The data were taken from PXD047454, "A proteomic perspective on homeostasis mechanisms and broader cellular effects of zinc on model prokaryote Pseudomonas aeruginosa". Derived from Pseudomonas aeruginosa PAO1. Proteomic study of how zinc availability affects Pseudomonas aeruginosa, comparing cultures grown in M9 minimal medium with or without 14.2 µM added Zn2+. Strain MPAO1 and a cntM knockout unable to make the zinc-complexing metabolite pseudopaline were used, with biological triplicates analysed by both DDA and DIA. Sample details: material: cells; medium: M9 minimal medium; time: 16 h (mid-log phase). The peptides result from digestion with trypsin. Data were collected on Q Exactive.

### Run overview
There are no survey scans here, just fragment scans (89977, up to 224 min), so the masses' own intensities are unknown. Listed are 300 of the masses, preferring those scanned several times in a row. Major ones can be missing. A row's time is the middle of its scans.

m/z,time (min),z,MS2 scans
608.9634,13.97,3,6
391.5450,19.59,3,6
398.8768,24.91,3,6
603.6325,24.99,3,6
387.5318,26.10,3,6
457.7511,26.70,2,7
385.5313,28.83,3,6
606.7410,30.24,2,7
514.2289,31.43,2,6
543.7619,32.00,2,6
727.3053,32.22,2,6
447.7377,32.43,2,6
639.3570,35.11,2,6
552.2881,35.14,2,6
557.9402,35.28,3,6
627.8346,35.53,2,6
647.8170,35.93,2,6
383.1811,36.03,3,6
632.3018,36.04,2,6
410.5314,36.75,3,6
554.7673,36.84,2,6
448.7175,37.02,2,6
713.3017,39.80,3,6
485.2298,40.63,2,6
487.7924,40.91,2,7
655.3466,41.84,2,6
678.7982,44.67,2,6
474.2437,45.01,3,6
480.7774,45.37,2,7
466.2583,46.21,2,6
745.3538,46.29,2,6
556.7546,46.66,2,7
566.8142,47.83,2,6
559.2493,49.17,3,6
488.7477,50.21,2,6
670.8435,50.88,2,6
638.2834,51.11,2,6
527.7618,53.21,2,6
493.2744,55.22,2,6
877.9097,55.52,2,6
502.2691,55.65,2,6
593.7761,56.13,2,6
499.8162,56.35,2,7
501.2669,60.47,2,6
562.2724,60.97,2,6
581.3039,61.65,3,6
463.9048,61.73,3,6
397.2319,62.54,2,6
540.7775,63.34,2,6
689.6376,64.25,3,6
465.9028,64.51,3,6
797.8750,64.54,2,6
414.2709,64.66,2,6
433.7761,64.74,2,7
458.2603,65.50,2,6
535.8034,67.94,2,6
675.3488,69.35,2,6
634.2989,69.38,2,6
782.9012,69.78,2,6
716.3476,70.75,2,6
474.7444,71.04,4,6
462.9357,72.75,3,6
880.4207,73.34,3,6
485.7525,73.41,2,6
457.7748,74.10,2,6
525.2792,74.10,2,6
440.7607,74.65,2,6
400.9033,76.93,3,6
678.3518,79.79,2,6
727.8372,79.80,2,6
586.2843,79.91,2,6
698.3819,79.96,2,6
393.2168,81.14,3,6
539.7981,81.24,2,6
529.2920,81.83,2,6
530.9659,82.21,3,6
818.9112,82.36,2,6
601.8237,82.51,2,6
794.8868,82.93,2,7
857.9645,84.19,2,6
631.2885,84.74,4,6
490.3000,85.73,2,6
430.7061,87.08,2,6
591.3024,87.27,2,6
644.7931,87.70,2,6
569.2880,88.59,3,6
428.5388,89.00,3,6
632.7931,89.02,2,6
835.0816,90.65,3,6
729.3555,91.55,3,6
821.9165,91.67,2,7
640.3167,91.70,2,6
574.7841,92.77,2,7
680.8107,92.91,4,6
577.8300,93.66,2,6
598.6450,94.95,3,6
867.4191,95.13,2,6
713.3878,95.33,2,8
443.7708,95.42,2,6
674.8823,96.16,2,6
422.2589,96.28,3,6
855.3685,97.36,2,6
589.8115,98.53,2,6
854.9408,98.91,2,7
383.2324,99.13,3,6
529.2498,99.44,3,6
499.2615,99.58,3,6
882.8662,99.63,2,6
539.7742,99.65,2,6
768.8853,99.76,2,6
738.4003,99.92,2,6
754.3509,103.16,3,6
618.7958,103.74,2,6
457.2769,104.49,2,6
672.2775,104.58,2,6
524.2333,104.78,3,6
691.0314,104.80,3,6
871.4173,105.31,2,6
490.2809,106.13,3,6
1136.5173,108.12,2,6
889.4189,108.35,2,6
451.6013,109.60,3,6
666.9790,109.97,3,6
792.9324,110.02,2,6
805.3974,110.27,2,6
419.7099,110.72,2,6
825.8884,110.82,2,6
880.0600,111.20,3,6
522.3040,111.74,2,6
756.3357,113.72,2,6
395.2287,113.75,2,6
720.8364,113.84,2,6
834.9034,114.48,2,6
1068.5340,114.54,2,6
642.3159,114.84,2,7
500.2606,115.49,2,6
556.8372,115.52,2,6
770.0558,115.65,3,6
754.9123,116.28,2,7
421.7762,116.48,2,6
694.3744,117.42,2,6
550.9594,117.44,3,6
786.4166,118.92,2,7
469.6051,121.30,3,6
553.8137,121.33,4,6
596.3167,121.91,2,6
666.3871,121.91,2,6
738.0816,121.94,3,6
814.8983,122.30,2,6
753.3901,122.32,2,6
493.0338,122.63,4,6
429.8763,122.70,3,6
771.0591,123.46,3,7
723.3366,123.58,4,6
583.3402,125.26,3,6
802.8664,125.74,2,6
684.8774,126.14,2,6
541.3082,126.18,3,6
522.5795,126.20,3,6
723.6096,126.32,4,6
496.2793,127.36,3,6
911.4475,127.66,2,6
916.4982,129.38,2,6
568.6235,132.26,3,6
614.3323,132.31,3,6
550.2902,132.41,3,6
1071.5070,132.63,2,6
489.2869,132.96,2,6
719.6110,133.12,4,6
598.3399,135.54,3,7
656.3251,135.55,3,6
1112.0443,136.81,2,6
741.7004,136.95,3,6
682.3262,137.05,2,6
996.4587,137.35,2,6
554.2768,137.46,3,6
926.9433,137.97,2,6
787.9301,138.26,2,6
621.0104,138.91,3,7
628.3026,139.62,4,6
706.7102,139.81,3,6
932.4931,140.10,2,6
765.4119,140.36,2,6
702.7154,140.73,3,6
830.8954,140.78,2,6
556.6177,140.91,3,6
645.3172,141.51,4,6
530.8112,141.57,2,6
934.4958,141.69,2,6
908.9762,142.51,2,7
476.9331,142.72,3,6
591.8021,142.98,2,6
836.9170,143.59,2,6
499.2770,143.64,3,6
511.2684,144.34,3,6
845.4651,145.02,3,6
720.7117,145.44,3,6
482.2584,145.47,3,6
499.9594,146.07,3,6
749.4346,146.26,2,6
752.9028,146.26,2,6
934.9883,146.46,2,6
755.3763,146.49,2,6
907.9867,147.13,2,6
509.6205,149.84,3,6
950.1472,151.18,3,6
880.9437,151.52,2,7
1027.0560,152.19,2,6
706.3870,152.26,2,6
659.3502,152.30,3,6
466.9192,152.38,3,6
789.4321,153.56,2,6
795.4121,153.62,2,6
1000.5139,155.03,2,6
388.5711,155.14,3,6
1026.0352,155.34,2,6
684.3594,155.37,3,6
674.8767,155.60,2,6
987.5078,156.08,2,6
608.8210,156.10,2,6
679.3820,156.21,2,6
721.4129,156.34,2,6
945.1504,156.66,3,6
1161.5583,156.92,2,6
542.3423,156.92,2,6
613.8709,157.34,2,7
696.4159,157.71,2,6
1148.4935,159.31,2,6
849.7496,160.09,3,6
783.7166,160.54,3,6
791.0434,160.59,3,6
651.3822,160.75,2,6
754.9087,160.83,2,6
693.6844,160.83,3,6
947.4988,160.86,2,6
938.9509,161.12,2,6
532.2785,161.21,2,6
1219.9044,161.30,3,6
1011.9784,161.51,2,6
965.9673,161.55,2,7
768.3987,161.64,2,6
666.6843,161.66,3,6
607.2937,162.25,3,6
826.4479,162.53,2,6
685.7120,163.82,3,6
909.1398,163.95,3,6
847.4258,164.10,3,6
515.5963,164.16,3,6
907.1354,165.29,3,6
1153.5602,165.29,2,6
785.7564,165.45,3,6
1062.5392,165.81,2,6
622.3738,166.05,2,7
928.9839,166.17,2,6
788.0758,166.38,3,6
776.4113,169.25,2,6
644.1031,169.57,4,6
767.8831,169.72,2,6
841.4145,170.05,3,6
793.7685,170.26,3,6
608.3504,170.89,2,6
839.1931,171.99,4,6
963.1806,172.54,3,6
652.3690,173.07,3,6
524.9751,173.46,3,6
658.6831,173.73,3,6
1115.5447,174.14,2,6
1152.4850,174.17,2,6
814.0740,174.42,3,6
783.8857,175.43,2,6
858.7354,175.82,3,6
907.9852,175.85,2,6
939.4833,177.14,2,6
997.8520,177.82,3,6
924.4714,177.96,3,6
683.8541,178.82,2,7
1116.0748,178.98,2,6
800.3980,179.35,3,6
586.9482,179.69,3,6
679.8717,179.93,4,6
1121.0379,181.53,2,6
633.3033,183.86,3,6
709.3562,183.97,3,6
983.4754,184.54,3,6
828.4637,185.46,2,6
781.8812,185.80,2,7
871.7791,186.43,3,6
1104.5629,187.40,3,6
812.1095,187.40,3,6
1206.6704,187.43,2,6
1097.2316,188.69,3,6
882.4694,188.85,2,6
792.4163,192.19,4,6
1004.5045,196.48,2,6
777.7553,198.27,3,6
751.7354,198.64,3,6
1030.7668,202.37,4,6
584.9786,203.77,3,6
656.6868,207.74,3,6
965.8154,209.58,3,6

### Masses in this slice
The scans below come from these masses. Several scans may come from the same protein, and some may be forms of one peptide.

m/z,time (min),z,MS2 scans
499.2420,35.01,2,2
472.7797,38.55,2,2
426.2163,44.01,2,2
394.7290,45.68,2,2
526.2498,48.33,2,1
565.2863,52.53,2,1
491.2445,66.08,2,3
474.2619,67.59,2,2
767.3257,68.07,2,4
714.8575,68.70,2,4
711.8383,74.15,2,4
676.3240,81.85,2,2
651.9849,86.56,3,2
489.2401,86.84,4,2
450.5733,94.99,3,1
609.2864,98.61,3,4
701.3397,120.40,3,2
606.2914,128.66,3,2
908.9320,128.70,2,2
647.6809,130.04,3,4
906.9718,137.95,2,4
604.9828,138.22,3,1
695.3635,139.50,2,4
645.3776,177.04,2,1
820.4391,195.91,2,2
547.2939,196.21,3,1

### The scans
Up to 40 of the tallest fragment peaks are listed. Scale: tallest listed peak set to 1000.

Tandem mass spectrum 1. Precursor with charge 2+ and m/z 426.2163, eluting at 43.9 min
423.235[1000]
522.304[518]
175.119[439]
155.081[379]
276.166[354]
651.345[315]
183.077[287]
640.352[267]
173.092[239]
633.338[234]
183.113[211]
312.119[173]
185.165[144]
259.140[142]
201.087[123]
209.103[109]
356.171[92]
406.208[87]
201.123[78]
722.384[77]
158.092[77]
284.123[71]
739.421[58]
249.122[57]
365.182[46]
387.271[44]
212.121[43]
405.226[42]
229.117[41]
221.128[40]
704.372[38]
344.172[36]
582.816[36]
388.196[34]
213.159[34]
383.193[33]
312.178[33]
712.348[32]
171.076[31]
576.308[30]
Ranking:
1) EAEVFTR (confidence 99%)
Source protein: Lon protease (lon, Q9I2T9)
Peak identities: 158.092 -> y1-NH3, 173.092 -> a2, 175.119 -> y1, 183.077 -> b2-H2O, 201.087 -> b2, 201.123 -> int(EV-CO), 221.128 -> int(FT-CO), 229.117 -> int(EV), 249.122 -> int(FT), 259.140 -> y2-NH3, 276.166 -> y2, 312.119 -> b3-H2O, 405.226 -> y3-H2O, 406.208 -> y3-NH3, 423.235 -> y3, 522.304 -> y4, 633.338 -> y5-H2O, 651.345 -> y5, 704.372 -> y6-H2O, 722.384 -> y6

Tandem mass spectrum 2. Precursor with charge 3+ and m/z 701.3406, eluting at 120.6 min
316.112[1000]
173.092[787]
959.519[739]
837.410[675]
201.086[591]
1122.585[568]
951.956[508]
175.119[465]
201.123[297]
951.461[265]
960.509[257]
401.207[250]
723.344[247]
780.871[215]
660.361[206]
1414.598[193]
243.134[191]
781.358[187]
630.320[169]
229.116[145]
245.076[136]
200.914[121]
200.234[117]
Ranking:
1) AEDILDADHYGLEEVKER (confidence 99%)
Source protein: Lon protease (lon, Q9I2T9)
Peak identities: 173.092 -> a2, 175.119 -> y1, 201.086 -> b2, 201.123 -> int(DI-CO), 229.116 -> int(DI), 243.134 -> int(LE), 245.076 -> int(ED), 316.112 -> b3, 630.320 -> y10(2+), 660.361 -> y5, 723.344 -> y12(2+), 780.871 -> y13(2+), 837.410 -> y14(2+), 951.461 -> y16(2+), 951.956 -> y16(2+)+i, 959.519 -> y8, 1122.585 -> y9

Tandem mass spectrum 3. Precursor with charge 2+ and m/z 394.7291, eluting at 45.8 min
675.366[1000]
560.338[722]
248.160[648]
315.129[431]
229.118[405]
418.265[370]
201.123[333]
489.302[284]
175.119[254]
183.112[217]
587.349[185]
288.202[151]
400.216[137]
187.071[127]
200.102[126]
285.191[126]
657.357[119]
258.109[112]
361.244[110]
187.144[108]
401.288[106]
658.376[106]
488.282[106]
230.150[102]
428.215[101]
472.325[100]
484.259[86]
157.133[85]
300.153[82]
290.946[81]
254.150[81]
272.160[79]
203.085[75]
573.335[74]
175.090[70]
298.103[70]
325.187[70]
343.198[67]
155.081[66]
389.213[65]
Ranking:
1) IDAAGLTK (confidence 99%)
Source protein: Lon protease (lon, Q9I2T9)
Peak identities: 187.071 -> int(DA), 200.102 -> int(AAG), 201.123 -> a2, 229.118 -> b2, 230.150 -> y2-H2O, 248.160 -> y2, 258.109 -> int(DAA), 272.160 -> a3, 300.153 -> b3, 315.129 -> int(DAAG), 343.198 -> int(AGLT), 361.244 -> y3, 400.216 -> a5, 418.265 -> y4, 428.215 -> b5, 489.302 -> y5, 560.338 -> y6, 657.357 -> y7-H2O, 675.366 -> y7

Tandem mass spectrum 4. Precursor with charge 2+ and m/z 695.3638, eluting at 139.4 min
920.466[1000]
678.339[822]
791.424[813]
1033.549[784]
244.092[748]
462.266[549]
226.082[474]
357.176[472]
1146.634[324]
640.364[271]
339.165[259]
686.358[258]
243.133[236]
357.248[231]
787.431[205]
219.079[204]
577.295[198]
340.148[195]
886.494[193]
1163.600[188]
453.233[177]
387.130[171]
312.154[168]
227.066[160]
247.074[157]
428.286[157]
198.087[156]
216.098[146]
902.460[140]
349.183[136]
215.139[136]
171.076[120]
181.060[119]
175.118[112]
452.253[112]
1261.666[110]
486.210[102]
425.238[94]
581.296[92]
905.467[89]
Ranking:
1) QDILEITDLSSR (confidence 99%)
Source protein: Lon protease (lon, Q9I2T9)
Peak identities: 175.118 -> y1, 215.139 -> int(IT), 216.098 -> a2, 226.082 -> b2-H2O, 227.066 -> b2-NH3, 243.133 -> int(LE), 244.092 -> b2, 339.165 -> b3-H2O, 340.148 -> b3-NH3, 349.183 -> y3, 357.176 -> b3, 452.253 -> b4-H2O, 453.233 -> b4-NH3, 462.266 -> y4, 577.295 -> y5, 581.296 -> b5-H2O, 678.339 -> y6, 686.358 -> parent-H2O(2+), 791.424 -> y7, 902.460 -> y8-H2O, 920.466 -> y8, 1033.549 -> y9, 1146.634 -> y10, 1261.666 -> y11

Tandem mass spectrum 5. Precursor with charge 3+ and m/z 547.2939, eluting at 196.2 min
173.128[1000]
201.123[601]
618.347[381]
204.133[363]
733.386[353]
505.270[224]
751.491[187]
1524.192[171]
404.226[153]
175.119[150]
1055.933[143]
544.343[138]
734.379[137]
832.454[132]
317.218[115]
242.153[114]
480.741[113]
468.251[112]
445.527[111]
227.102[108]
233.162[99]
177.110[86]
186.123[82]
Ranking:
1) SLLSQFEQYVQLGK (confidence 90%)
Source protein: Lon protease (lon, Q9I2T9)
Peak identities: 173.128 -> a2, 186.123 -> y2-H2O, 201.123 -> b2, 204.133 -> y2, 317.218 -> y3, 544.343 -> y5
Probably co-isolated: LGAPELILVDLTSAAR, 3+, precursor 546.99. Ions: 175.119 -> y1, 404.226 -> y4, 505.270 -> y5, 733.386 -> y7, 832.454 -> y8

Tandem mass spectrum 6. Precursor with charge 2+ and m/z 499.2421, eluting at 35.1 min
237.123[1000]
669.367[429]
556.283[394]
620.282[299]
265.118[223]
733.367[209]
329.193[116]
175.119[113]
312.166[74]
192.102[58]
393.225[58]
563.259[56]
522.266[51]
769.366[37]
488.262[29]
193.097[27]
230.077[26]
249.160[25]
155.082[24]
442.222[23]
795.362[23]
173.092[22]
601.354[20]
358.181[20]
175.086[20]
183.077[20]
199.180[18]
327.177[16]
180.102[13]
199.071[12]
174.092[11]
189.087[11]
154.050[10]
Ranking:
1) TYIGSM[Oxidation]PGR (confidence 99%)
Source protein: Lon protease (lon, Q9I2T9)
Peak identities: 155.082 -> int(PG), 175.119 -> y1, 237.123 -> a2, 265.118 -> b2, 312.166 -> y3-NH3, 329.193 -> y3, 358.181 -> y7-H2O(2+), 556.283 -> y6-CH4SO, 563.259 -> y5, 620.282 -> y6, 669.367 -> y7-CH4SO, 733.367 -> y7

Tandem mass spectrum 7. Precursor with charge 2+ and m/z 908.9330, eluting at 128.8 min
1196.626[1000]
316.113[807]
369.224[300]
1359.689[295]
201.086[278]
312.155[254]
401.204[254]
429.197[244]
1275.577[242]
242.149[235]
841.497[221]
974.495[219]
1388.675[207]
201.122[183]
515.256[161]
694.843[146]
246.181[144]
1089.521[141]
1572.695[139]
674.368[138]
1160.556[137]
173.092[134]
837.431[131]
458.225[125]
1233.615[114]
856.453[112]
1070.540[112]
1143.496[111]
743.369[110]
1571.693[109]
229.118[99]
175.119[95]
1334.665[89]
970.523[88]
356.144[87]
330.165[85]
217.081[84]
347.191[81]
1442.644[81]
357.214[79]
Relative to scan 2, the neutral mass is about 285.15 Da lighter. The peaks in common include scan 2's b2 and b3. Shifted by that mass, divided by the ion's charge: scan 2's y8 to 674.368 (y6 here), y9 to 837.431 (y7 here), y14(2+) to 694.843 (y12(2+) here).
Ranking:
1) AEDILDADHYGLEEVK (confidence 99%)
Source protein: Lon protease (lon, Q9I2T9)
Peak identities: 173.092 -> a2, 201.086 -> b2, 201.122 -> int(DI-CO), 229.118 -> int(DI), 246.181 -> y2, 316.113 -> b3, 357.214 -> y3-H2O, 401.204 -> a4, 429.197 -> b4, 674.368 -> y6, 694.843 -> y12(2+), 837.431 -> y7, 974.495 -> y8, 1089.521 -> y9, 1143.496 -> b10, 1160.556 -> y10, 1275.577 -> y11, 1388.675 -> y12, 1442.644 -> b13, 1571.693 -> b14, 1572.695 -> b14+i
Probably co-isolated: DTLQYPEEPVYLPPR, 2+, precursor 908.96. Ions: 175.119 -> y1, 217.081 -> b2, 330.165 -> b3, 369.224 -> y3, 458.225 -> b4, 841.497 -> y7, 1196.626 -> y10, 1359.689 -> y11

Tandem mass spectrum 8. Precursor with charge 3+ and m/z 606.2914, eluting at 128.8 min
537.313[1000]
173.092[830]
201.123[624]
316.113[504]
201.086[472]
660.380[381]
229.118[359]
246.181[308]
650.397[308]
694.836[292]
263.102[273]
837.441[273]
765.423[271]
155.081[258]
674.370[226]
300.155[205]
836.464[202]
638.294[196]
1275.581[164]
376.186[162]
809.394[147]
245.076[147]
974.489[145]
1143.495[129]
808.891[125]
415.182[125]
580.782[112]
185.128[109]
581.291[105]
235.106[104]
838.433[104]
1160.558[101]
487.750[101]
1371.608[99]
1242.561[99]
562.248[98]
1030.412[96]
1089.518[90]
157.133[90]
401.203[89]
The same neutral mass as scan 7, in a different charge state and at about the same time. The peaks in common include that scan's y2, y6, y7, y8, y9, y10, y11 and y12(2+).
Ranking:
1) AEDILDADHYGLEEVK (confidence 99%)
Source protein: Lon protease (lon, Q9I2T9)
Peak identities: 173.092 -> a2, 201.086 -> b2, 201.123 -> int(DI-CO), 229.118 -> int(DI), 245.076 -> int(ED), 246.181 -> y2, 300.155 -> int(LDA), 316.113 -> b3, 415.182 -> int(LDAD), 487.750 -> y8(2+), 580.782 -> y10(2+), 638.294 -> y11(2+), 674.370 -> y6, 694.836 -> y12(2+), 808.891 -> y14(2+), 809.394 -> y14(2+)+i, 837.441 -> y7, 974.489 -> y8, 1089.518 -> y9, 1143.495 -> b10, 1160.558 -> y10, 1275.581 -> y11
Probably co-isolated: FDLADIPPAPR, 2+, precursor 606.32. Ions: 263.102 -> b2, 376.186 -> b3, 537.313 -> y5, 562.248 -> b5, 650.397 -> y6, 765.423 -> y7, 836.464 -> y8

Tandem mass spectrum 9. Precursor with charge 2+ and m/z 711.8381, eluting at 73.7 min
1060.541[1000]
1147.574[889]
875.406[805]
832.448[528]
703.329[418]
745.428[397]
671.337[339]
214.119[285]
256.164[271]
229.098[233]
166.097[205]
Ranking:
1) QM[Oxidation]SPMSAEATVVR (confidence 90%)
Source protein: Lon protease (lon, Q9I2T9)
Peak identities: 703.329 -> parent-NH3(2+), 745.428 -> y7, 832.448 -> y8, 1060.541 -> y10, 1147.574 -> y11

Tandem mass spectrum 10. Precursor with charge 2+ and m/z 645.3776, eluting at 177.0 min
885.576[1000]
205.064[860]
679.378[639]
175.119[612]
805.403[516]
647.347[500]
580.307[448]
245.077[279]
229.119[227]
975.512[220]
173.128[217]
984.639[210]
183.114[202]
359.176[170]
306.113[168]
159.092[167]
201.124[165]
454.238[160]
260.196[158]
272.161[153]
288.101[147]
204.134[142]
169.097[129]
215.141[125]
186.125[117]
Ranking:
1) M[Oxidation]GTVATVLQLLK (confidence 90%)
Source protein: Lon protease (lon, Q9I2T9)
Peak identities: 205.064 -> b2, 260.196 -> y2, 272.161 -> int(TVA), 288.101 -> b3-H2O, 306.113 -> b3, 885.576 -> y8, 984.639 -> y9

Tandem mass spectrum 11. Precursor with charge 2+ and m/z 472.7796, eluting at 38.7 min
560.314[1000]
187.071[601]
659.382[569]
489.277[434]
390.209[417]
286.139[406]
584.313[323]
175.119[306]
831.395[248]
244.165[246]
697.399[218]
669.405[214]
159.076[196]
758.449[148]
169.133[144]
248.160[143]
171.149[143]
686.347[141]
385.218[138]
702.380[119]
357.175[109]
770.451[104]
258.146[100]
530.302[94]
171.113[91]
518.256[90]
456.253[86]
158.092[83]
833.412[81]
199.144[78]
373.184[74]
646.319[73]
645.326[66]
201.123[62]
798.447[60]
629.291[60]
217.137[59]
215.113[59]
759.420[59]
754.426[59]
Compared with scan 3, this peptide measures about 156.10 Da heavier. Shared peaks include that scan's y2. Shifted by that mass: scan 3's b2 to 385.218 (b3 here), b3 to 456.253 (b4 here), b5 to 584.313 (b6 here).
Ranking:
1) RIDAAGLTK (confidence 90%)
Source protein: Lon protease (lon, Q9I2T9)
Peak identities: 201.123 -> y4-NH3(2+), 248.160 -> y2, 385.218 -> b3, 456.253 -> b4, 584.313 -> b6, 669.405 -> a7, 697.399 -> b7, 770.451 -> a8, 798.447 -> b8
Probably co-isolated: GEVVAVGTGR, 2+, precursor 472.76. Ions: 175.119 -> y1, 187.071 -> b2, 286.139 -> b3, 390.209 -> y4, 489.277 -> y5, 560.314 -> y6, 659.382 -> y7, 758.449 -> y8

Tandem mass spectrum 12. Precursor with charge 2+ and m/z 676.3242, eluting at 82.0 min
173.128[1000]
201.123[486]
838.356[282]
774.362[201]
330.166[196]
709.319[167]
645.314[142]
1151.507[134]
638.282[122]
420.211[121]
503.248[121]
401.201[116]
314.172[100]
Ranking:
1) SIEALEAAM[Oxidation]TGDK (confidence 99%)
Source protein: Lon protease (lon, Q9I2T9)
Peak identities: 173.128 -> a2, 201.123 -> b2, 314.172 -> int(IEA), 330.166 -> b3, 401.201 -> b4, 420.211 -> y4, 503.248 -> y5-CH4SO, 638.282 -> y6, 645.314 -> y7-CH4SO, 709.319 -> y7, 774.362 -> y8-CH4SO, 838.356 -> y8, 1151.507 -> y11

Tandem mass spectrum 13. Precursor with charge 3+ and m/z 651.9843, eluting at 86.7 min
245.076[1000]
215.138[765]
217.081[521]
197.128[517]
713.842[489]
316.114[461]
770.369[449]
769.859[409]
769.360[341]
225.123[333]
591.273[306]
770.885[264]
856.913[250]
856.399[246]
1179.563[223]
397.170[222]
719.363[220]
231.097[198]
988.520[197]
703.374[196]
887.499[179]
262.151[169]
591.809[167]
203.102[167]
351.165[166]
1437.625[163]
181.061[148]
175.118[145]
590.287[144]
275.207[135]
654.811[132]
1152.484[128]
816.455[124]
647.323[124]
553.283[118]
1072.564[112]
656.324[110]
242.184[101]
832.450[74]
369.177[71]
Ranking:
1) ELGDIDEGHNEVEELKK (confidence 90%)
Source protein: Lon protease (lon, Q9I2T9)
Peak identities: 215.138 -> a2, 225.123 -> b2-H2O, 275.207 -> y2, 397.170 -> b4-H2O, 591.809 -> y10(2+), 647.323 -> y11-H2O(2+), 656.324 -> y11(2+), 713.842 -> y12(2+), 856.399 -> y15(2+), 988.520 -> y8, 1437.625 -> b13
Probably co-isolated: DEAVTEQSEMLKAEESR, 3+, precursor 651.30. Ions: 175.118 -> y1, 245.076 -> b2, 262.151 -> y2, 316.114 -> b3, 591.273 -> y5, 719.363 -> y6, 832.450 -> y7, 1179.563 -> y10

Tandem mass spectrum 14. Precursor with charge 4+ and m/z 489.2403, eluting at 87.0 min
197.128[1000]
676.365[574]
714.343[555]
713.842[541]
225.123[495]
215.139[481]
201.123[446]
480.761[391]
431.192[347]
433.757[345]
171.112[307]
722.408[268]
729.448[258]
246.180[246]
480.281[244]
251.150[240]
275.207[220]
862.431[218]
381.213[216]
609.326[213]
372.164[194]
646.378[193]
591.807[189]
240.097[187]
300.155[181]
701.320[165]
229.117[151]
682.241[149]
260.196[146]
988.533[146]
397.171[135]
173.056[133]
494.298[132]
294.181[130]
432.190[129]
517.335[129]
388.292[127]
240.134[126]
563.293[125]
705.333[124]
Same neutral mass as scan 13, at another charge and at about the same time. Recurring here: that scan's y2, y8, y10(2+) and y12(2+).
Ranking:
1) ELGDIDEGHNEVEELKK (confidence 99%)
Source protein: Lon protease (lon, Q9I2T9)
Peak identities: 215.139 -> a2, 225.123 -> b2-H2O, 275.207 -> y2, 300.155 -> b3, 388.292 -> y3, 397.171 -> b4-H2O, 517.335 -> y4, 563.293 -> y9(2+), 591.807 -> y10(2+), 646.378 -> y5, 705.333 -> y12-NH3(2+), 713.842 -> y12(2+), 714.343 -> y12(2+)+i, 988.533 -> y8

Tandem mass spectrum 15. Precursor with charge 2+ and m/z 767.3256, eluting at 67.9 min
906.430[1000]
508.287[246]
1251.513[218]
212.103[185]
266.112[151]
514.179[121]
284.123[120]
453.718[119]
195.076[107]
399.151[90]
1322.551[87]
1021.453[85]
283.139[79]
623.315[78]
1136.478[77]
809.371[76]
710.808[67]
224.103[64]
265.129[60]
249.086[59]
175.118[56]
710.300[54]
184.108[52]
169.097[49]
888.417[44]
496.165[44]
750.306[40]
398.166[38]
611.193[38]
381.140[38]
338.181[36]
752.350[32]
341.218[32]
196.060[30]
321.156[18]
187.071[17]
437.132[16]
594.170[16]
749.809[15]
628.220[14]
Ranking:
1) NPADDDPGEDGLYR (confidence 99%)
Source protein: Lon protease (lon, Q9I2T9)
Peak identities: 169.097 -> int(PA), 175.118 -> y1, 184.108 -> a2, 187.071 -> int(AD), 195.076 -> b2-NH3, 212.103 -> b2, 265.129 -> b3-H2O, 266.112 -> b3-NH3, 283.139 -> b3, 284.123 -> int(PAD), 321.156 -> y2-NH3, 338.181 -> y2, 381.140 -> b4-NH3, 398.166 -> b4, 399.151 -> int(PADD), 453.718 -> y8(2+), 496.165 -> b5-NH3, 508.287 -> y4, 514.179 -> int(PADDD), 611.193 -> b6-NH3, 623.315 -> y5, 628.220 -> b6, 710.300 -> y13(2+), 710.808 -> y13(2+)+i, 752.350 -> y6, 809.371 -> y7, 888.417 -> y8-H2O, 906.430 -> y8, 1021.453 -> y9, 1136.478 -> y10, 1251.513 -> y11, 1322.551 -> y12

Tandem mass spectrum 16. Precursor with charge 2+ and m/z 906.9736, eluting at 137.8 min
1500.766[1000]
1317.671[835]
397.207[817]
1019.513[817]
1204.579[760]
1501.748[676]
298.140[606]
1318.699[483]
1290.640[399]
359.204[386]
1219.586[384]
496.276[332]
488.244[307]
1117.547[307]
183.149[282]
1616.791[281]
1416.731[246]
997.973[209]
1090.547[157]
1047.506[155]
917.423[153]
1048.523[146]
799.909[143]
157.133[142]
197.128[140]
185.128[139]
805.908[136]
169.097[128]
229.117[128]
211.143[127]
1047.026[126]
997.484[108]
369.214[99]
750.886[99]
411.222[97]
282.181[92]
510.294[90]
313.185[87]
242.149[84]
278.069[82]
Ranking:
1) VPAEVLSSLNSIDEPSR (confidence 99%)
Source protein: Lon protease (lon, Q9I2T9)
Peak identities: 197.128 -> b2, 298.140 -> int(PAE), 359.204 -> y3, 369.214 -> a4, 397.207 -> b4, 488.244 -> y4, 496.276 -> b5, 510.294 -> int(PAEVL), 799.909 -> y15-H2O(2+), 917.423 -> y8, 1117.547 -> y10, 1204.579 -> y11, 1317.671 -> y12, 1416.731 -> y13, 1616.791 -> y15

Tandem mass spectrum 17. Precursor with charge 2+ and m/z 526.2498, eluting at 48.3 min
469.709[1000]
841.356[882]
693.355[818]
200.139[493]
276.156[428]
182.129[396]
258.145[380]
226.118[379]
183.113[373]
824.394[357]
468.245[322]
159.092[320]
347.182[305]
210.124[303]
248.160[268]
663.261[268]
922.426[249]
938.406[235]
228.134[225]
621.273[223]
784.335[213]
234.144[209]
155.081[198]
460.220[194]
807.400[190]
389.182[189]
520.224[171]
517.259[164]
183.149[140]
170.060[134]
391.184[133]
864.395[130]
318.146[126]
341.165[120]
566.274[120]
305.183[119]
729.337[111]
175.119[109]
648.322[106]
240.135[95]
Ranking:
1) LPGYTEDEK (confidence 99%)
Source protein: Lon protease (lon, Q9I2T9)
Peak identities: 183.149 -> a2, 258.145 -> y2-H2O, 276.156 -> y2, 318.146 -> int(PGY), 391.184 -> y3, 469.709 -> y8(2+), 520.224 -> y4, 621.273 -> y5, 663.261 -> int(PGYTED), 784.335 -> y6, 841.356 -> y7, 938.406 -> y8
Probably co-isolated: QVMPQYASK, 2+, precursor 526.27. Ions: 228.134 -> b2, 234.144 -> y2, 305.183 -> y3, 468.245 -> y4, 693.355 -> y6, 824.394 -> y7

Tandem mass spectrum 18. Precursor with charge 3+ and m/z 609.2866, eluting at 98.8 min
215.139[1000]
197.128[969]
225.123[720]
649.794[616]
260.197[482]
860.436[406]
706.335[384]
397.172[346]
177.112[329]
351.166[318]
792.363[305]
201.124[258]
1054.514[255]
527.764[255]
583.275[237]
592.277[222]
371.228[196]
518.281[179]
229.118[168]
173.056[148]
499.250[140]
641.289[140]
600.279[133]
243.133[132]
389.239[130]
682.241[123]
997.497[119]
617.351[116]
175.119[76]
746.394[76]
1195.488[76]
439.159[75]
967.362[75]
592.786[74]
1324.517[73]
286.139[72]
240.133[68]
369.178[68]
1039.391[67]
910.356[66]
Relative to scan 13, the neutral mass is about 128.09 Da lighter. Moved by the same mass, divided by the ion's charge: that scan's y8 to 860.436 (y7 here), y10(2+) to 527.764 (y9(2+) here), y11(2+) to 592.277 (y10(2+) here), y12(2+) to 649.794 (y11(2+) here), y15(2+) to 792.363 (y14(2+) here).
Ranking:
1) ELGDIDEGHNEVEELK (confidence 99%)
Source protein: Lon protease (lon, Q9I2T9)
Peak identities: 173.056 -> int(GD), 201.124 -> int(DI-CO), 215.139 -> a2, 225.123 -> b2-H2O, 229.118 -> int(DI), 243.133 -> b2, 260.197 -> y2, 286.139 -> int(LGD), 371.228 -> y3-H2O, 389.239 -> y3, 397.172 -> b4-H2O, 439.159 -> int(DEGH), 499.250 -> y8(2+), 518.281 -> y4, 527.764 -> y9(2+), 583.275 -> y10-H2O(2+), 592.277 -> y10(2+), 617.351 -> y5, 641.289 -> y11-NH3(2+), 649.794 -> y11(2+), 706.335 -> y12(2+), 746.394 -> y6, 792.363 -> y14(2+), 860.436 -> y7, 997.497 -> y8, 1054.514 -> y9

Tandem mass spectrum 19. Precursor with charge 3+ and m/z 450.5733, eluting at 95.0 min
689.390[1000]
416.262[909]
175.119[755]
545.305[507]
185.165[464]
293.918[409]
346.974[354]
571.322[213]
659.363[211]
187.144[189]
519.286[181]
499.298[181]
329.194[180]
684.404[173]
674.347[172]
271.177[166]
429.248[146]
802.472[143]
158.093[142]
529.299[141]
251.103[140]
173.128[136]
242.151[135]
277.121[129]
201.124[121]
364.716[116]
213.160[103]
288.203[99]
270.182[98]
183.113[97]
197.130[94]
Ranking:
1) KGELTFEEGALR (confidence 99%)
Source protein: Lon protease (lon, Q9I2T9)
Peak identities: 158.093 -> y1-NH3, 175.119 -> y1, 242.151 -> int(GAL), 271.177 -> y2-NH3, 288.203 -> y2, 416.262 -> y4, 529.299 -> b5, 545.305 -> y5, 674.347 -> y6

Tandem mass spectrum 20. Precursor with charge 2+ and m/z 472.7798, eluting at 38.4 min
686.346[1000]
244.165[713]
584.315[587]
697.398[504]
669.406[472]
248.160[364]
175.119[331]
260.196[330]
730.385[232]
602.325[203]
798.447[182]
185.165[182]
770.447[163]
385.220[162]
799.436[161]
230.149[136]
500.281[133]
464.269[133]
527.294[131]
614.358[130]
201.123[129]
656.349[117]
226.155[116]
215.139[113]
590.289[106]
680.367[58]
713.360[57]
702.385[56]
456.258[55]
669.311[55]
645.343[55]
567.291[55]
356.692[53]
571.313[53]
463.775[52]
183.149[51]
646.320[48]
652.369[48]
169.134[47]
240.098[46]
Same precursor as scan 11 and at about the same time. Shared peaks include scan 11's b3, b4, b6, b7, b8 and y2.
Ranking:
1) RIDAAGLTK (confidence 99%)
Source protein: Lon protease (lon, Q9I2T9)
Peak identities: 201.123 -> y4-NH3(2+), 230.149 -> y2-H2O, 248.160 -> y2, 385.220 -> b3, 456.258 -> b4, 463.775 -> parent-H2O(2+), 464.269 -> parent-NH3(2+), 527.294 -> b5, 567.291 -> b6-NH3, 584.315 -> b6, 669.406 -> a7, 680.367 -> b7-NH3, 697.398 -> b7, 770.447 -> y8-H2O, 798.447 -> b8

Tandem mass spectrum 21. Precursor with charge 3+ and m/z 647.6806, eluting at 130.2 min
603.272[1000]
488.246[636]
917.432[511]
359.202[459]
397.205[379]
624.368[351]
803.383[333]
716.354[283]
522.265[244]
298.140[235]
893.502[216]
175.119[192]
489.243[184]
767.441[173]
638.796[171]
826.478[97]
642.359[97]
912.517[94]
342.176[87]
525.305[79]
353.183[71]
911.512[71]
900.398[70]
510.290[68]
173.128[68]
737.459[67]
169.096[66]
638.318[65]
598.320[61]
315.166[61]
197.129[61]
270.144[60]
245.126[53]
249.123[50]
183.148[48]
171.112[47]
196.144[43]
Relative to scan 16, the neutral mass is about 128.09 Da heavier. Shared peaks include scan 16's y3, y4 and y8. Shifted by that mass: scan 16's b4 to 525.305 (b5 here), b5 to 624.368 (b6 here).
Ranking:
1) KVPAEVLSSLNSIDEPSR (confidence 99%)
Source protein: Lon protease (lon, Q9I2T9)
Peak identities: 169.096 -> int(PA), 175.119 -> y1, 197.129 -> int(VP), 245.126 -> y2-NH3, 298.140 -> int(PAE), 315.166 -> int(SLN), 342.176 -> y3-NH3, 359.202 -> y3, 397.205 -> int(VPAE), 488.246 -> y4, 510.290 -> int(PAEVL), 525.305 -> b5, 603.272 -> y5, 624.368 -> b6, 716.354 -> y6, 737.459 -> b7, 803.383 -> y7, 893.502 -> b9-H2O, 900.398 -> y8-NH3, 911.512 -> b9, 917.432 -> y8

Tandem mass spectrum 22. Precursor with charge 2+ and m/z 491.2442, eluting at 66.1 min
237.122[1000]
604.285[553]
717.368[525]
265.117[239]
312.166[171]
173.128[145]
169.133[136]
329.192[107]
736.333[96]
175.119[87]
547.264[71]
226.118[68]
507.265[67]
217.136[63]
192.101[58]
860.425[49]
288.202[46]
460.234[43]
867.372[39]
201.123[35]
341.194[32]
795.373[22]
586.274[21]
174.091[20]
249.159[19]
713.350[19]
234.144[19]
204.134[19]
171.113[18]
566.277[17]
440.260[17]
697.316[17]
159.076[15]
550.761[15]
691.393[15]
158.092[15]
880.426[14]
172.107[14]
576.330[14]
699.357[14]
Relative to scan 6, this peptide measures about 16.00 Da lighter. Shared peaks include scan 6's b2, y1 and y3. Moved by the same mass: scan 6's y5 to 547.264, y6 to 604.285, y7 to 717.368.
Ranking:
1) TYIGSMPGR (confidence 99%)
Source protein: Lon protease (lon, Q9I2T9)
Peak identities: 158.092 -> y1-NH3, 171.113 -> int(IG), 175.119 -> y1, 237.122 -> a2, 265.117 -> b2, 312.166 -> y3-NH3, 329.192 -> y3, 460.234 -> y4, 547.264 -> y5, 586.274 -> y6-H2O, 604.285 -> y6, 699.357 -> y7-H2O, 717.368 -> y7, 880.426 -> y8

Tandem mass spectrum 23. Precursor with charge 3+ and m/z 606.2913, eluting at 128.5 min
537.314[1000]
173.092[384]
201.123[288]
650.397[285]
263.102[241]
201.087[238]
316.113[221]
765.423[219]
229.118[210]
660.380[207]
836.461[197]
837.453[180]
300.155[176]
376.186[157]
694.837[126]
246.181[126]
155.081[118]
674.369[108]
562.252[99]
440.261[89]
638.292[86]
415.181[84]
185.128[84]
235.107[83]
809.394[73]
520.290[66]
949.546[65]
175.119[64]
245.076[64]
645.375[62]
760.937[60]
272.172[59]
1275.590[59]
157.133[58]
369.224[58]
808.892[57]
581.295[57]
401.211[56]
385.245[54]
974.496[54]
Same precursor as scan 8 and at about the same time. Shared peaks include that scan's b3, y2, y6, y8, y11, y11(2+), y12(2+) and y14(2+).
Ranking:
1) AEDILDADHYGLEEVK (confidence 90%)
Source protein: Lon protease (lon, Q9I2T9)
Peak identities: 173.092 -> a2, 201.087 -> b2, 246.181 -> y2, 300.155 -> int(LDA), 316.113 -> b3, 415.181 -> int(LDAD), 638.292 -> y11(2+), 674.369 -> y6, 694.837 -> y12(2+), 808.892 -> y14(2+), 809.394 -> y14(2+)+i, 974.496 -> y8, 1275.590 -> y11
Probably co-isolated: FDLADIPPAPR, 2+, precursor 606.32. Ions: 175.119 -> y1, 263.102 -> b2, 272.172 -> y2, 376.186 -> b3, 440.261 -> y4, 537.314 -> y5, 562.252 -> b5, 650.397 -> y6, 765.423 -> y7, 836.461 -> y8, 949.546 -> y9

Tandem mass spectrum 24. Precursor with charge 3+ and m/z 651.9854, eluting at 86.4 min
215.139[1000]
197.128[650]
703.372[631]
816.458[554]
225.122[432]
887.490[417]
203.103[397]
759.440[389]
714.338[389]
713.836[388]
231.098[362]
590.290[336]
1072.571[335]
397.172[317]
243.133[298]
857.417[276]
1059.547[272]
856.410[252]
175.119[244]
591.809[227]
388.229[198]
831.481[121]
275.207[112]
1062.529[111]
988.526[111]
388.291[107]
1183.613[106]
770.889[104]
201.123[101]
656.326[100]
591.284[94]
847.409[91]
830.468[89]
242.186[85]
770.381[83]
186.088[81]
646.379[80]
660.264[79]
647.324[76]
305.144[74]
The same neutral mass as scan 14, at another charge. The peaks in common include that scan's y2, y3, y5, y8, y10(2+) and y12(2+).
Ranking:
1) ELGDIDEGHNEVEELKK (confidence 99%)
Source protein: Lon protease (lon, Q9I2T9)
Peak identities: 215.139 -> a2, 225.122 -> b2-H2O, 243.133 -> b2, 275.207 -> y2, 388.291 -> y3, 397.172 -> b4-H2O, 591.809 -> y10(2+), 646.379 -> y5, 647.324 -> y11-H2O(2+), 656.326 -> y11(2+), 713.836 -> y12(2+), 714.338 -> y12(2+)+i, 770.381 -> y13(2+), 770.889 -> y13(2+)+i, 847.409 -> y15-H2O(2+), 856.410 -> y15(2+), 988.526 -> y8

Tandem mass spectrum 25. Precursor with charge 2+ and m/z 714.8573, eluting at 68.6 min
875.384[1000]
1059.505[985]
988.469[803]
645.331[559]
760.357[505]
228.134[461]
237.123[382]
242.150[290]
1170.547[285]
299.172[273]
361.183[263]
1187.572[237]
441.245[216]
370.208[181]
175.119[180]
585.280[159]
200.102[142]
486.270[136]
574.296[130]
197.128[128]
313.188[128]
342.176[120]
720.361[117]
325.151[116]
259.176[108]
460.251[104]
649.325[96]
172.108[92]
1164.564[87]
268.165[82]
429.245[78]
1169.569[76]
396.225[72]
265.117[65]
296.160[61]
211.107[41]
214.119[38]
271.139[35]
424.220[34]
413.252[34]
Ranking:
1) AAVQAIDDANVGER (confidence 99%)
Source protein: Lon protease (lon, Q9I2T9)
Peak identities: 172.108 -> int(QA-CO), 175.119 -> y1, 200.102 -> int(QA), 214.119 -> int(NV), 228.134 -> int(VQ), 242.150 -> b3, 271.139 -> int(NVG), 299.172 -> int(AVQ), 313.188 -> int(QAI), 342.176 -> int(ANVG), 361.183 -> y3, 370.208 -> b4, 413.252 -> a5, 424.220 -> b5-NH3, 441.245 -> b5, 460.251 -> y4, 574.296 -> y5, 585.280 -> y11-H2O(2+), 645.331 -> y6, 760.357 -> y7, 875.384 -> y8, 988.469 -> y9, 1059.505 -> y10, 1170.547 -> y11-NH3, 1187.572 -> y11

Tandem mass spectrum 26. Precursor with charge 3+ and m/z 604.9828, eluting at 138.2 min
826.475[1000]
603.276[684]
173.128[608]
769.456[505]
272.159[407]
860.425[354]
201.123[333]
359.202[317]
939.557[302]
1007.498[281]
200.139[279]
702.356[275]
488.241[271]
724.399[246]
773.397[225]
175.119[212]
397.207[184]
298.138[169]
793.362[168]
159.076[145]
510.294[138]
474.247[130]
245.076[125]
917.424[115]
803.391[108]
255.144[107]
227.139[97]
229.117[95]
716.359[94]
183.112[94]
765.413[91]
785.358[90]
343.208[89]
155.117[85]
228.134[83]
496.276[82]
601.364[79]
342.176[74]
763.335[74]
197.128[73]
The same neutral mass as scan 16, in a different charge state and at about the same time. The peaks in common include scan 16's b2, b4, b5, y3, y4 and y8.
Ranking:
1) VPAEVLSSLNSIDEPSR (confidence 99%)
Source protein: Lon protease (lon, Q9I2T9)
Peak identities: 175.119 -> y1, 197.128 -> b2, 298.138 -> int(PAE), 342.176 -> y3-NH3, 359.202 -> y3, 397.207 -> b4, 488.241 -> y4, 496.276 -> b5, 510.294 -> int(PAEVL), 603.276 -> y5, 716.359 -> y6, 765.413 -> b8-H2O, 773.397 -> y14(2+), 803.391 -> y7, 917.424 -> y8
Probably co-isolated: SLFSAVEMAPR, 2+, precursor 604.31. Ions: 201.123 -> b2, 343.208 -> y3, 474.247 -> y4, 702.356 -> y6, 860.425 -> y8, 1007.498 -> y9

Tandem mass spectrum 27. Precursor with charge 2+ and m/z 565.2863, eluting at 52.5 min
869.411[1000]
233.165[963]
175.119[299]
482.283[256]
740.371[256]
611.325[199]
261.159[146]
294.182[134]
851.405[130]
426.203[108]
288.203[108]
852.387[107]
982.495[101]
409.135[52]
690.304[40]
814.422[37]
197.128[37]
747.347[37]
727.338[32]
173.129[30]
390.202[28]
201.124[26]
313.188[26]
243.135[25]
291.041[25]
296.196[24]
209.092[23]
Ranking:
1) FIEEEGHIR (confidence 99%)
Source protein: Lon protease (lon, Q9I2T9)
Peak identities: 175.119 -> y1, 233.165 -> a2, 243.135 -> int(IE), 261.159 -> b2, 288.203 -> y2, 390.202 -> b3, 426.203 -> y7-H2O(2+), 482.283 -> y4, 611.325 -> y5, 740.371 -> y6, 851.405 -> y7-H2O, 852.387 -> y7-NH3, 869.411 -> y7, 982.495 -> y8

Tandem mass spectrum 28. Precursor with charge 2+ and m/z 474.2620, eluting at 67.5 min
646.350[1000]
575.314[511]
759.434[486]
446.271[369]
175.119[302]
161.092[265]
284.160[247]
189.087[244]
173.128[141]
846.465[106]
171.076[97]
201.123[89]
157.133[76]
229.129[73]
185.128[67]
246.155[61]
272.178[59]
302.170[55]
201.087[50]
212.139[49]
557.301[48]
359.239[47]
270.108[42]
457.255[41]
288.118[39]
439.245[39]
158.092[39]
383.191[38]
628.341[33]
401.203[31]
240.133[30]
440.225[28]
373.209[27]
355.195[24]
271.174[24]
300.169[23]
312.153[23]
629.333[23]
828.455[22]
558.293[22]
Ranking:
1) TSLAESIAR (confidence 99%)
Source protein: Lon protease (lon, Q9I2T9)
Peak identities: 157.133 -> int(LA-CO), 158.092 -> y1-NH3, 161.092 -> a2, 171.076 -> b2-H2O, 173.128 -> int(SL-CO), 175.119 -> y1, 185.128 -> int(LA), 189.087 -> b2, 201.087 -> int(AE), 201.123 -> int(SL), 229.129 -> y2-NH3, 246.155 -> y2, 270.108 -> int(AES-H2O), 284.160 -> b3-H2O, 288.118 -> int(AES), 302.170 -> b3, 355.195 -> b4-H2O, 359.239 -> y3, 373.209 -> b4, 401.203 -> int(SLAE), 446.271 -> y4, 557.301 -> y5-H2O, 575.314 -> y5, 628.341 -> y6-H2O, 646.350 -> y6, 759.434 -> y7, 828.455 -> y8-H2O, 846.465 -> y8

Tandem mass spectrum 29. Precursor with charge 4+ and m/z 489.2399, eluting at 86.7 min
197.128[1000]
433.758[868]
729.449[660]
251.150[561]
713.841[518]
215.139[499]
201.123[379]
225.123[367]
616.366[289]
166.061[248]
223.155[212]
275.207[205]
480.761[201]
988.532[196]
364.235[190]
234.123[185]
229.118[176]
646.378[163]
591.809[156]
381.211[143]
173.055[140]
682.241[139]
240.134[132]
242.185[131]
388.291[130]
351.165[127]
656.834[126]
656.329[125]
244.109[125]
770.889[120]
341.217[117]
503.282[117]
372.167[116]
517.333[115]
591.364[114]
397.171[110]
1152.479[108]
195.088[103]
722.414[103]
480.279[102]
Same neutral mass as scan 13, at another charge and at about the same time. The peaks in common include that scan's y2, y8, y10(2+), y11(2+) and y12(2+).
Ranking:
1) ELGDIDEGHNEVEELKK (confidence 99%)
Source protein: Lon protease (lon, Q9I2T9)
Peak identities: 215.139 -> a2, 225.123 -> b2-H2O, 275.207 -> y2, 388.291 -> y3, 397.171 -> b4-H2O, 517.333 -> y4, 591.809 -> y10(2+), 646.378 -> y5, 656.329 -> y11(2+), 656.834 -> y11(2+)+i, 713.841 -> y12(2+), 988.532 -> y8

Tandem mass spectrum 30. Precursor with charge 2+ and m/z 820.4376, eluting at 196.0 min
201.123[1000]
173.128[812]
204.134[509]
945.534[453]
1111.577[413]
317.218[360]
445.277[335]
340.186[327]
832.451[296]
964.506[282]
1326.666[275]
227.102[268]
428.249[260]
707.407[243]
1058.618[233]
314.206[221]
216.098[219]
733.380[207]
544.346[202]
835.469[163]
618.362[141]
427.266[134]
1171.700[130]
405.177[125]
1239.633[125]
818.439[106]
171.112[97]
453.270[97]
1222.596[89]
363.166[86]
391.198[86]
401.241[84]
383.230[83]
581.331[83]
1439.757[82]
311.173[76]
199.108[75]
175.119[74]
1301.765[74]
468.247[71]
Same neutral mass as scan 5, in a different charge state and at about the same time. The peaks in common include scan 5's b2, y2, y3 and y5.
Ranking:
1) SLLSQFEQYVQLGK (confidence 99%)
Source protein: Lon protease (lon, Q9I2T9)
Peak identities: 171.112 -> int(LG), 173.128 -> a2, 201.123 -> b2, 204.134 -> y2, 216.098 -> int(SQ), 314.206 -> b3, 317.218 -> y3, 363.166 -> int(SQF), 383.230 -> b4-H2O, 391.198 -> int(QYV), 401.241 -> b4, 405.177 -> int(QFE), 427.266 -> y4-H2O, 428.249 -> y4-NH3, 445.277 -> y4, 544.346 -> y5, 707.407 -> y6, 818.439 -> y7-NH3, 835.469 -> y7, 964.506 -> y8, 1111.577 -> y9, 1222.596 -> y10-NH3, 1239.633 -> y10, 1326.666 -> y11, 1439.757 -> y12

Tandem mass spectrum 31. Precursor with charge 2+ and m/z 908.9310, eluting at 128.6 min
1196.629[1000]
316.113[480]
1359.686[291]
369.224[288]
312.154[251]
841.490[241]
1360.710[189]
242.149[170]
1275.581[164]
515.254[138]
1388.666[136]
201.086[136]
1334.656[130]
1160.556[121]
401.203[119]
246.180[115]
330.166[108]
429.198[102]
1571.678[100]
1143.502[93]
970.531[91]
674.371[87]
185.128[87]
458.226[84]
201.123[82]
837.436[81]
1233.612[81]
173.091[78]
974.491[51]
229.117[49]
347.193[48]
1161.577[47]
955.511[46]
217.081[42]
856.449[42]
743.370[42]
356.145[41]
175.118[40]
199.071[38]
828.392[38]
The same precursor as scan 7 and at about the same time. The peaks in common include that scan's b14, y2, y6, y7, y8, y10, y11 and y12.
Ranking:
1) AEDILDADHYGLEEVK (confidence 99%)
Source protein: Lon protease (lon, Q9I2T9)
Peak identities: 173.091 -> a2, 201.086 -> b2, 246.180 -> y2, 316.113 -> b3, 401.203 -> a4, 429.198 -> b4, 674.371 -> y6, 837.436 -> y7, 974.491 -> y8, 1143.502 -> b10, 1160.556 -> y10, 1275.581 -> y11, 1388.666 -> y12, 1571.678 -> b14
Probably co-isolated: IAVAETYDVIVEPGGER, 2+, precursor 909.47. Ions: 175.118 -> y1, 185.128 -> b2, 515.254 -> y5, 743.370 -> y7, 856.449 -> y8, 1233.612 -> y11, 1334.656 -> y12

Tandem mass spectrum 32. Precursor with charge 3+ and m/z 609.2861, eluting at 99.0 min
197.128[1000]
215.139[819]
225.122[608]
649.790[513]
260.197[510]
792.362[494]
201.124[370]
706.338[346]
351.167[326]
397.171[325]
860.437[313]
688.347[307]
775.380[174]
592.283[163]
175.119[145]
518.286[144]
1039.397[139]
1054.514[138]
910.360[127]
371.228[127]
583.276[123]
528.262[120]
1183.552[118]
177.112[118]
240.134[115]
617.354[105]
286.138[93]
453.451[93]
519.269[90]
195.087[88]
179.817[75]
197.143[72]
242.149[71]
Same precursor as scan 18 and at about the same time. Shared peaks include that scan's y4, y5, y7, y9, y10(2+), y11(2+), y12(2+) and y14(2+).
Ranking:
1) ELGDIDEGHNEVEELK (confidence 99%)
Source protein: Lon protease (lon, Q9I2T9)
Peak identities: 195.087 -> int(GH), 215.139 -> a2, 225.122 -> b2-H2O, 260.197 -> y2, 286.138 -> int(LGD), 371.228 -> y3-H2O, 397.171 -> b4-H2O, 518.286 -> y4, 528.262 -> b5, 583.276 -> y10-H2O(2+), 592.283 -> y10(2+), 617.354 -> y5, 649.790 -> y11(2+), 706.338 -> y12(2+), 792.362 -> y14(2+), 860.437 -> y7, 1054.514 -> y9, 1183.552 -> y10

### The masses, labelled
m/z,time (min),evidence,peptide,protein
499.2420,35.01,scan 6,TYIGSM[Oxidation]PGR,lon
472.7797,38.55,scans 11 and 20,RIDAAGLTK,lon
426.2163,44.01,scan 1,EAEVFTR,lon
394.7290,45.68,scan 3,IDAAGLTK,lon
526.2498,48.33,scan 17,LPGYTEDEK,lon
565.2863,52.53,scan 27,FIEEEGHIR,lon
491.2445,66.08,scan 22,TYIGSMPGR,lon
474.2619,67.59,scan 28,TSLAESIAR,lon
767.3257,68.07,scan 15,NPADDDPGEDGLYR,lon
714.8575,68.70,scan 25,AAVQAIDDANVGER,lon
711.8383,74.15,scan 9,QM[Oxidation]SPMSAEATVVR,lon
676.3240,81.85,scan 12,SIEALEAAM[Oxidation]TGDK,lon
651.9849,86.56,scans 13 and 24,ELGDIDEGHNEVEELKK,lon
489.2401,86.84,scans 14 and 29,ELGDIDEGHNEVEELKK,lon
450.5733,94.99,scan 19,KGELTFEEGALR,lon
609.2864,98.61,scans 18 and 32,ELGDIDEGHNEVEELK,lon
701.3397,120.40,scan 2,AEDILDADHYGLEEVKER,lon
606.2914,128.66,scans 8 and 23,AEDILDADHYGLEEVK,lon
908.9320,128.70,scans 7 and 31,AEDILDADHYGLEEVK,lon
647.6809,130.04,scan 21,KVPAEVLSSLNSIDEPSR,lon
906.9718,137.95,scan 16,VPAEVLSSLNSIDEPSR,lon
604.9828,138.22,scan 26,VPAEVLSSLNSIDEPSR,lon
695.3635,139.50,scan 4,QDILEITDLSSR,lon
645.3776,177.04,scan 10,M[Oxidation]GTVATVLQLLK,lon
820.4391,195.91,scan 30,SLLSQFEQYVQLGK,lon
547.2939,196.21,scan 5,SLLSQFEQYVQLGK,lon

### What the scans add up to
- Scans 1, 2, 3, 4, 5, 6, 7, 8, 9, 10, 11, 12, 13, 14, 15, 16, 17, 18, 19, 20, 21, 22, 23, 24, 25, 26, 27, 28, 29, 30, 31 and 32: 21 peptides of Lon protease (lon, Q9I2T9). These scans cover residues 32-44, 53-78, 99-160, 177-188, 236-261, 276-288, 312-329, 359-367, 393-401, 486-494 and 514-525 of its 798 residues.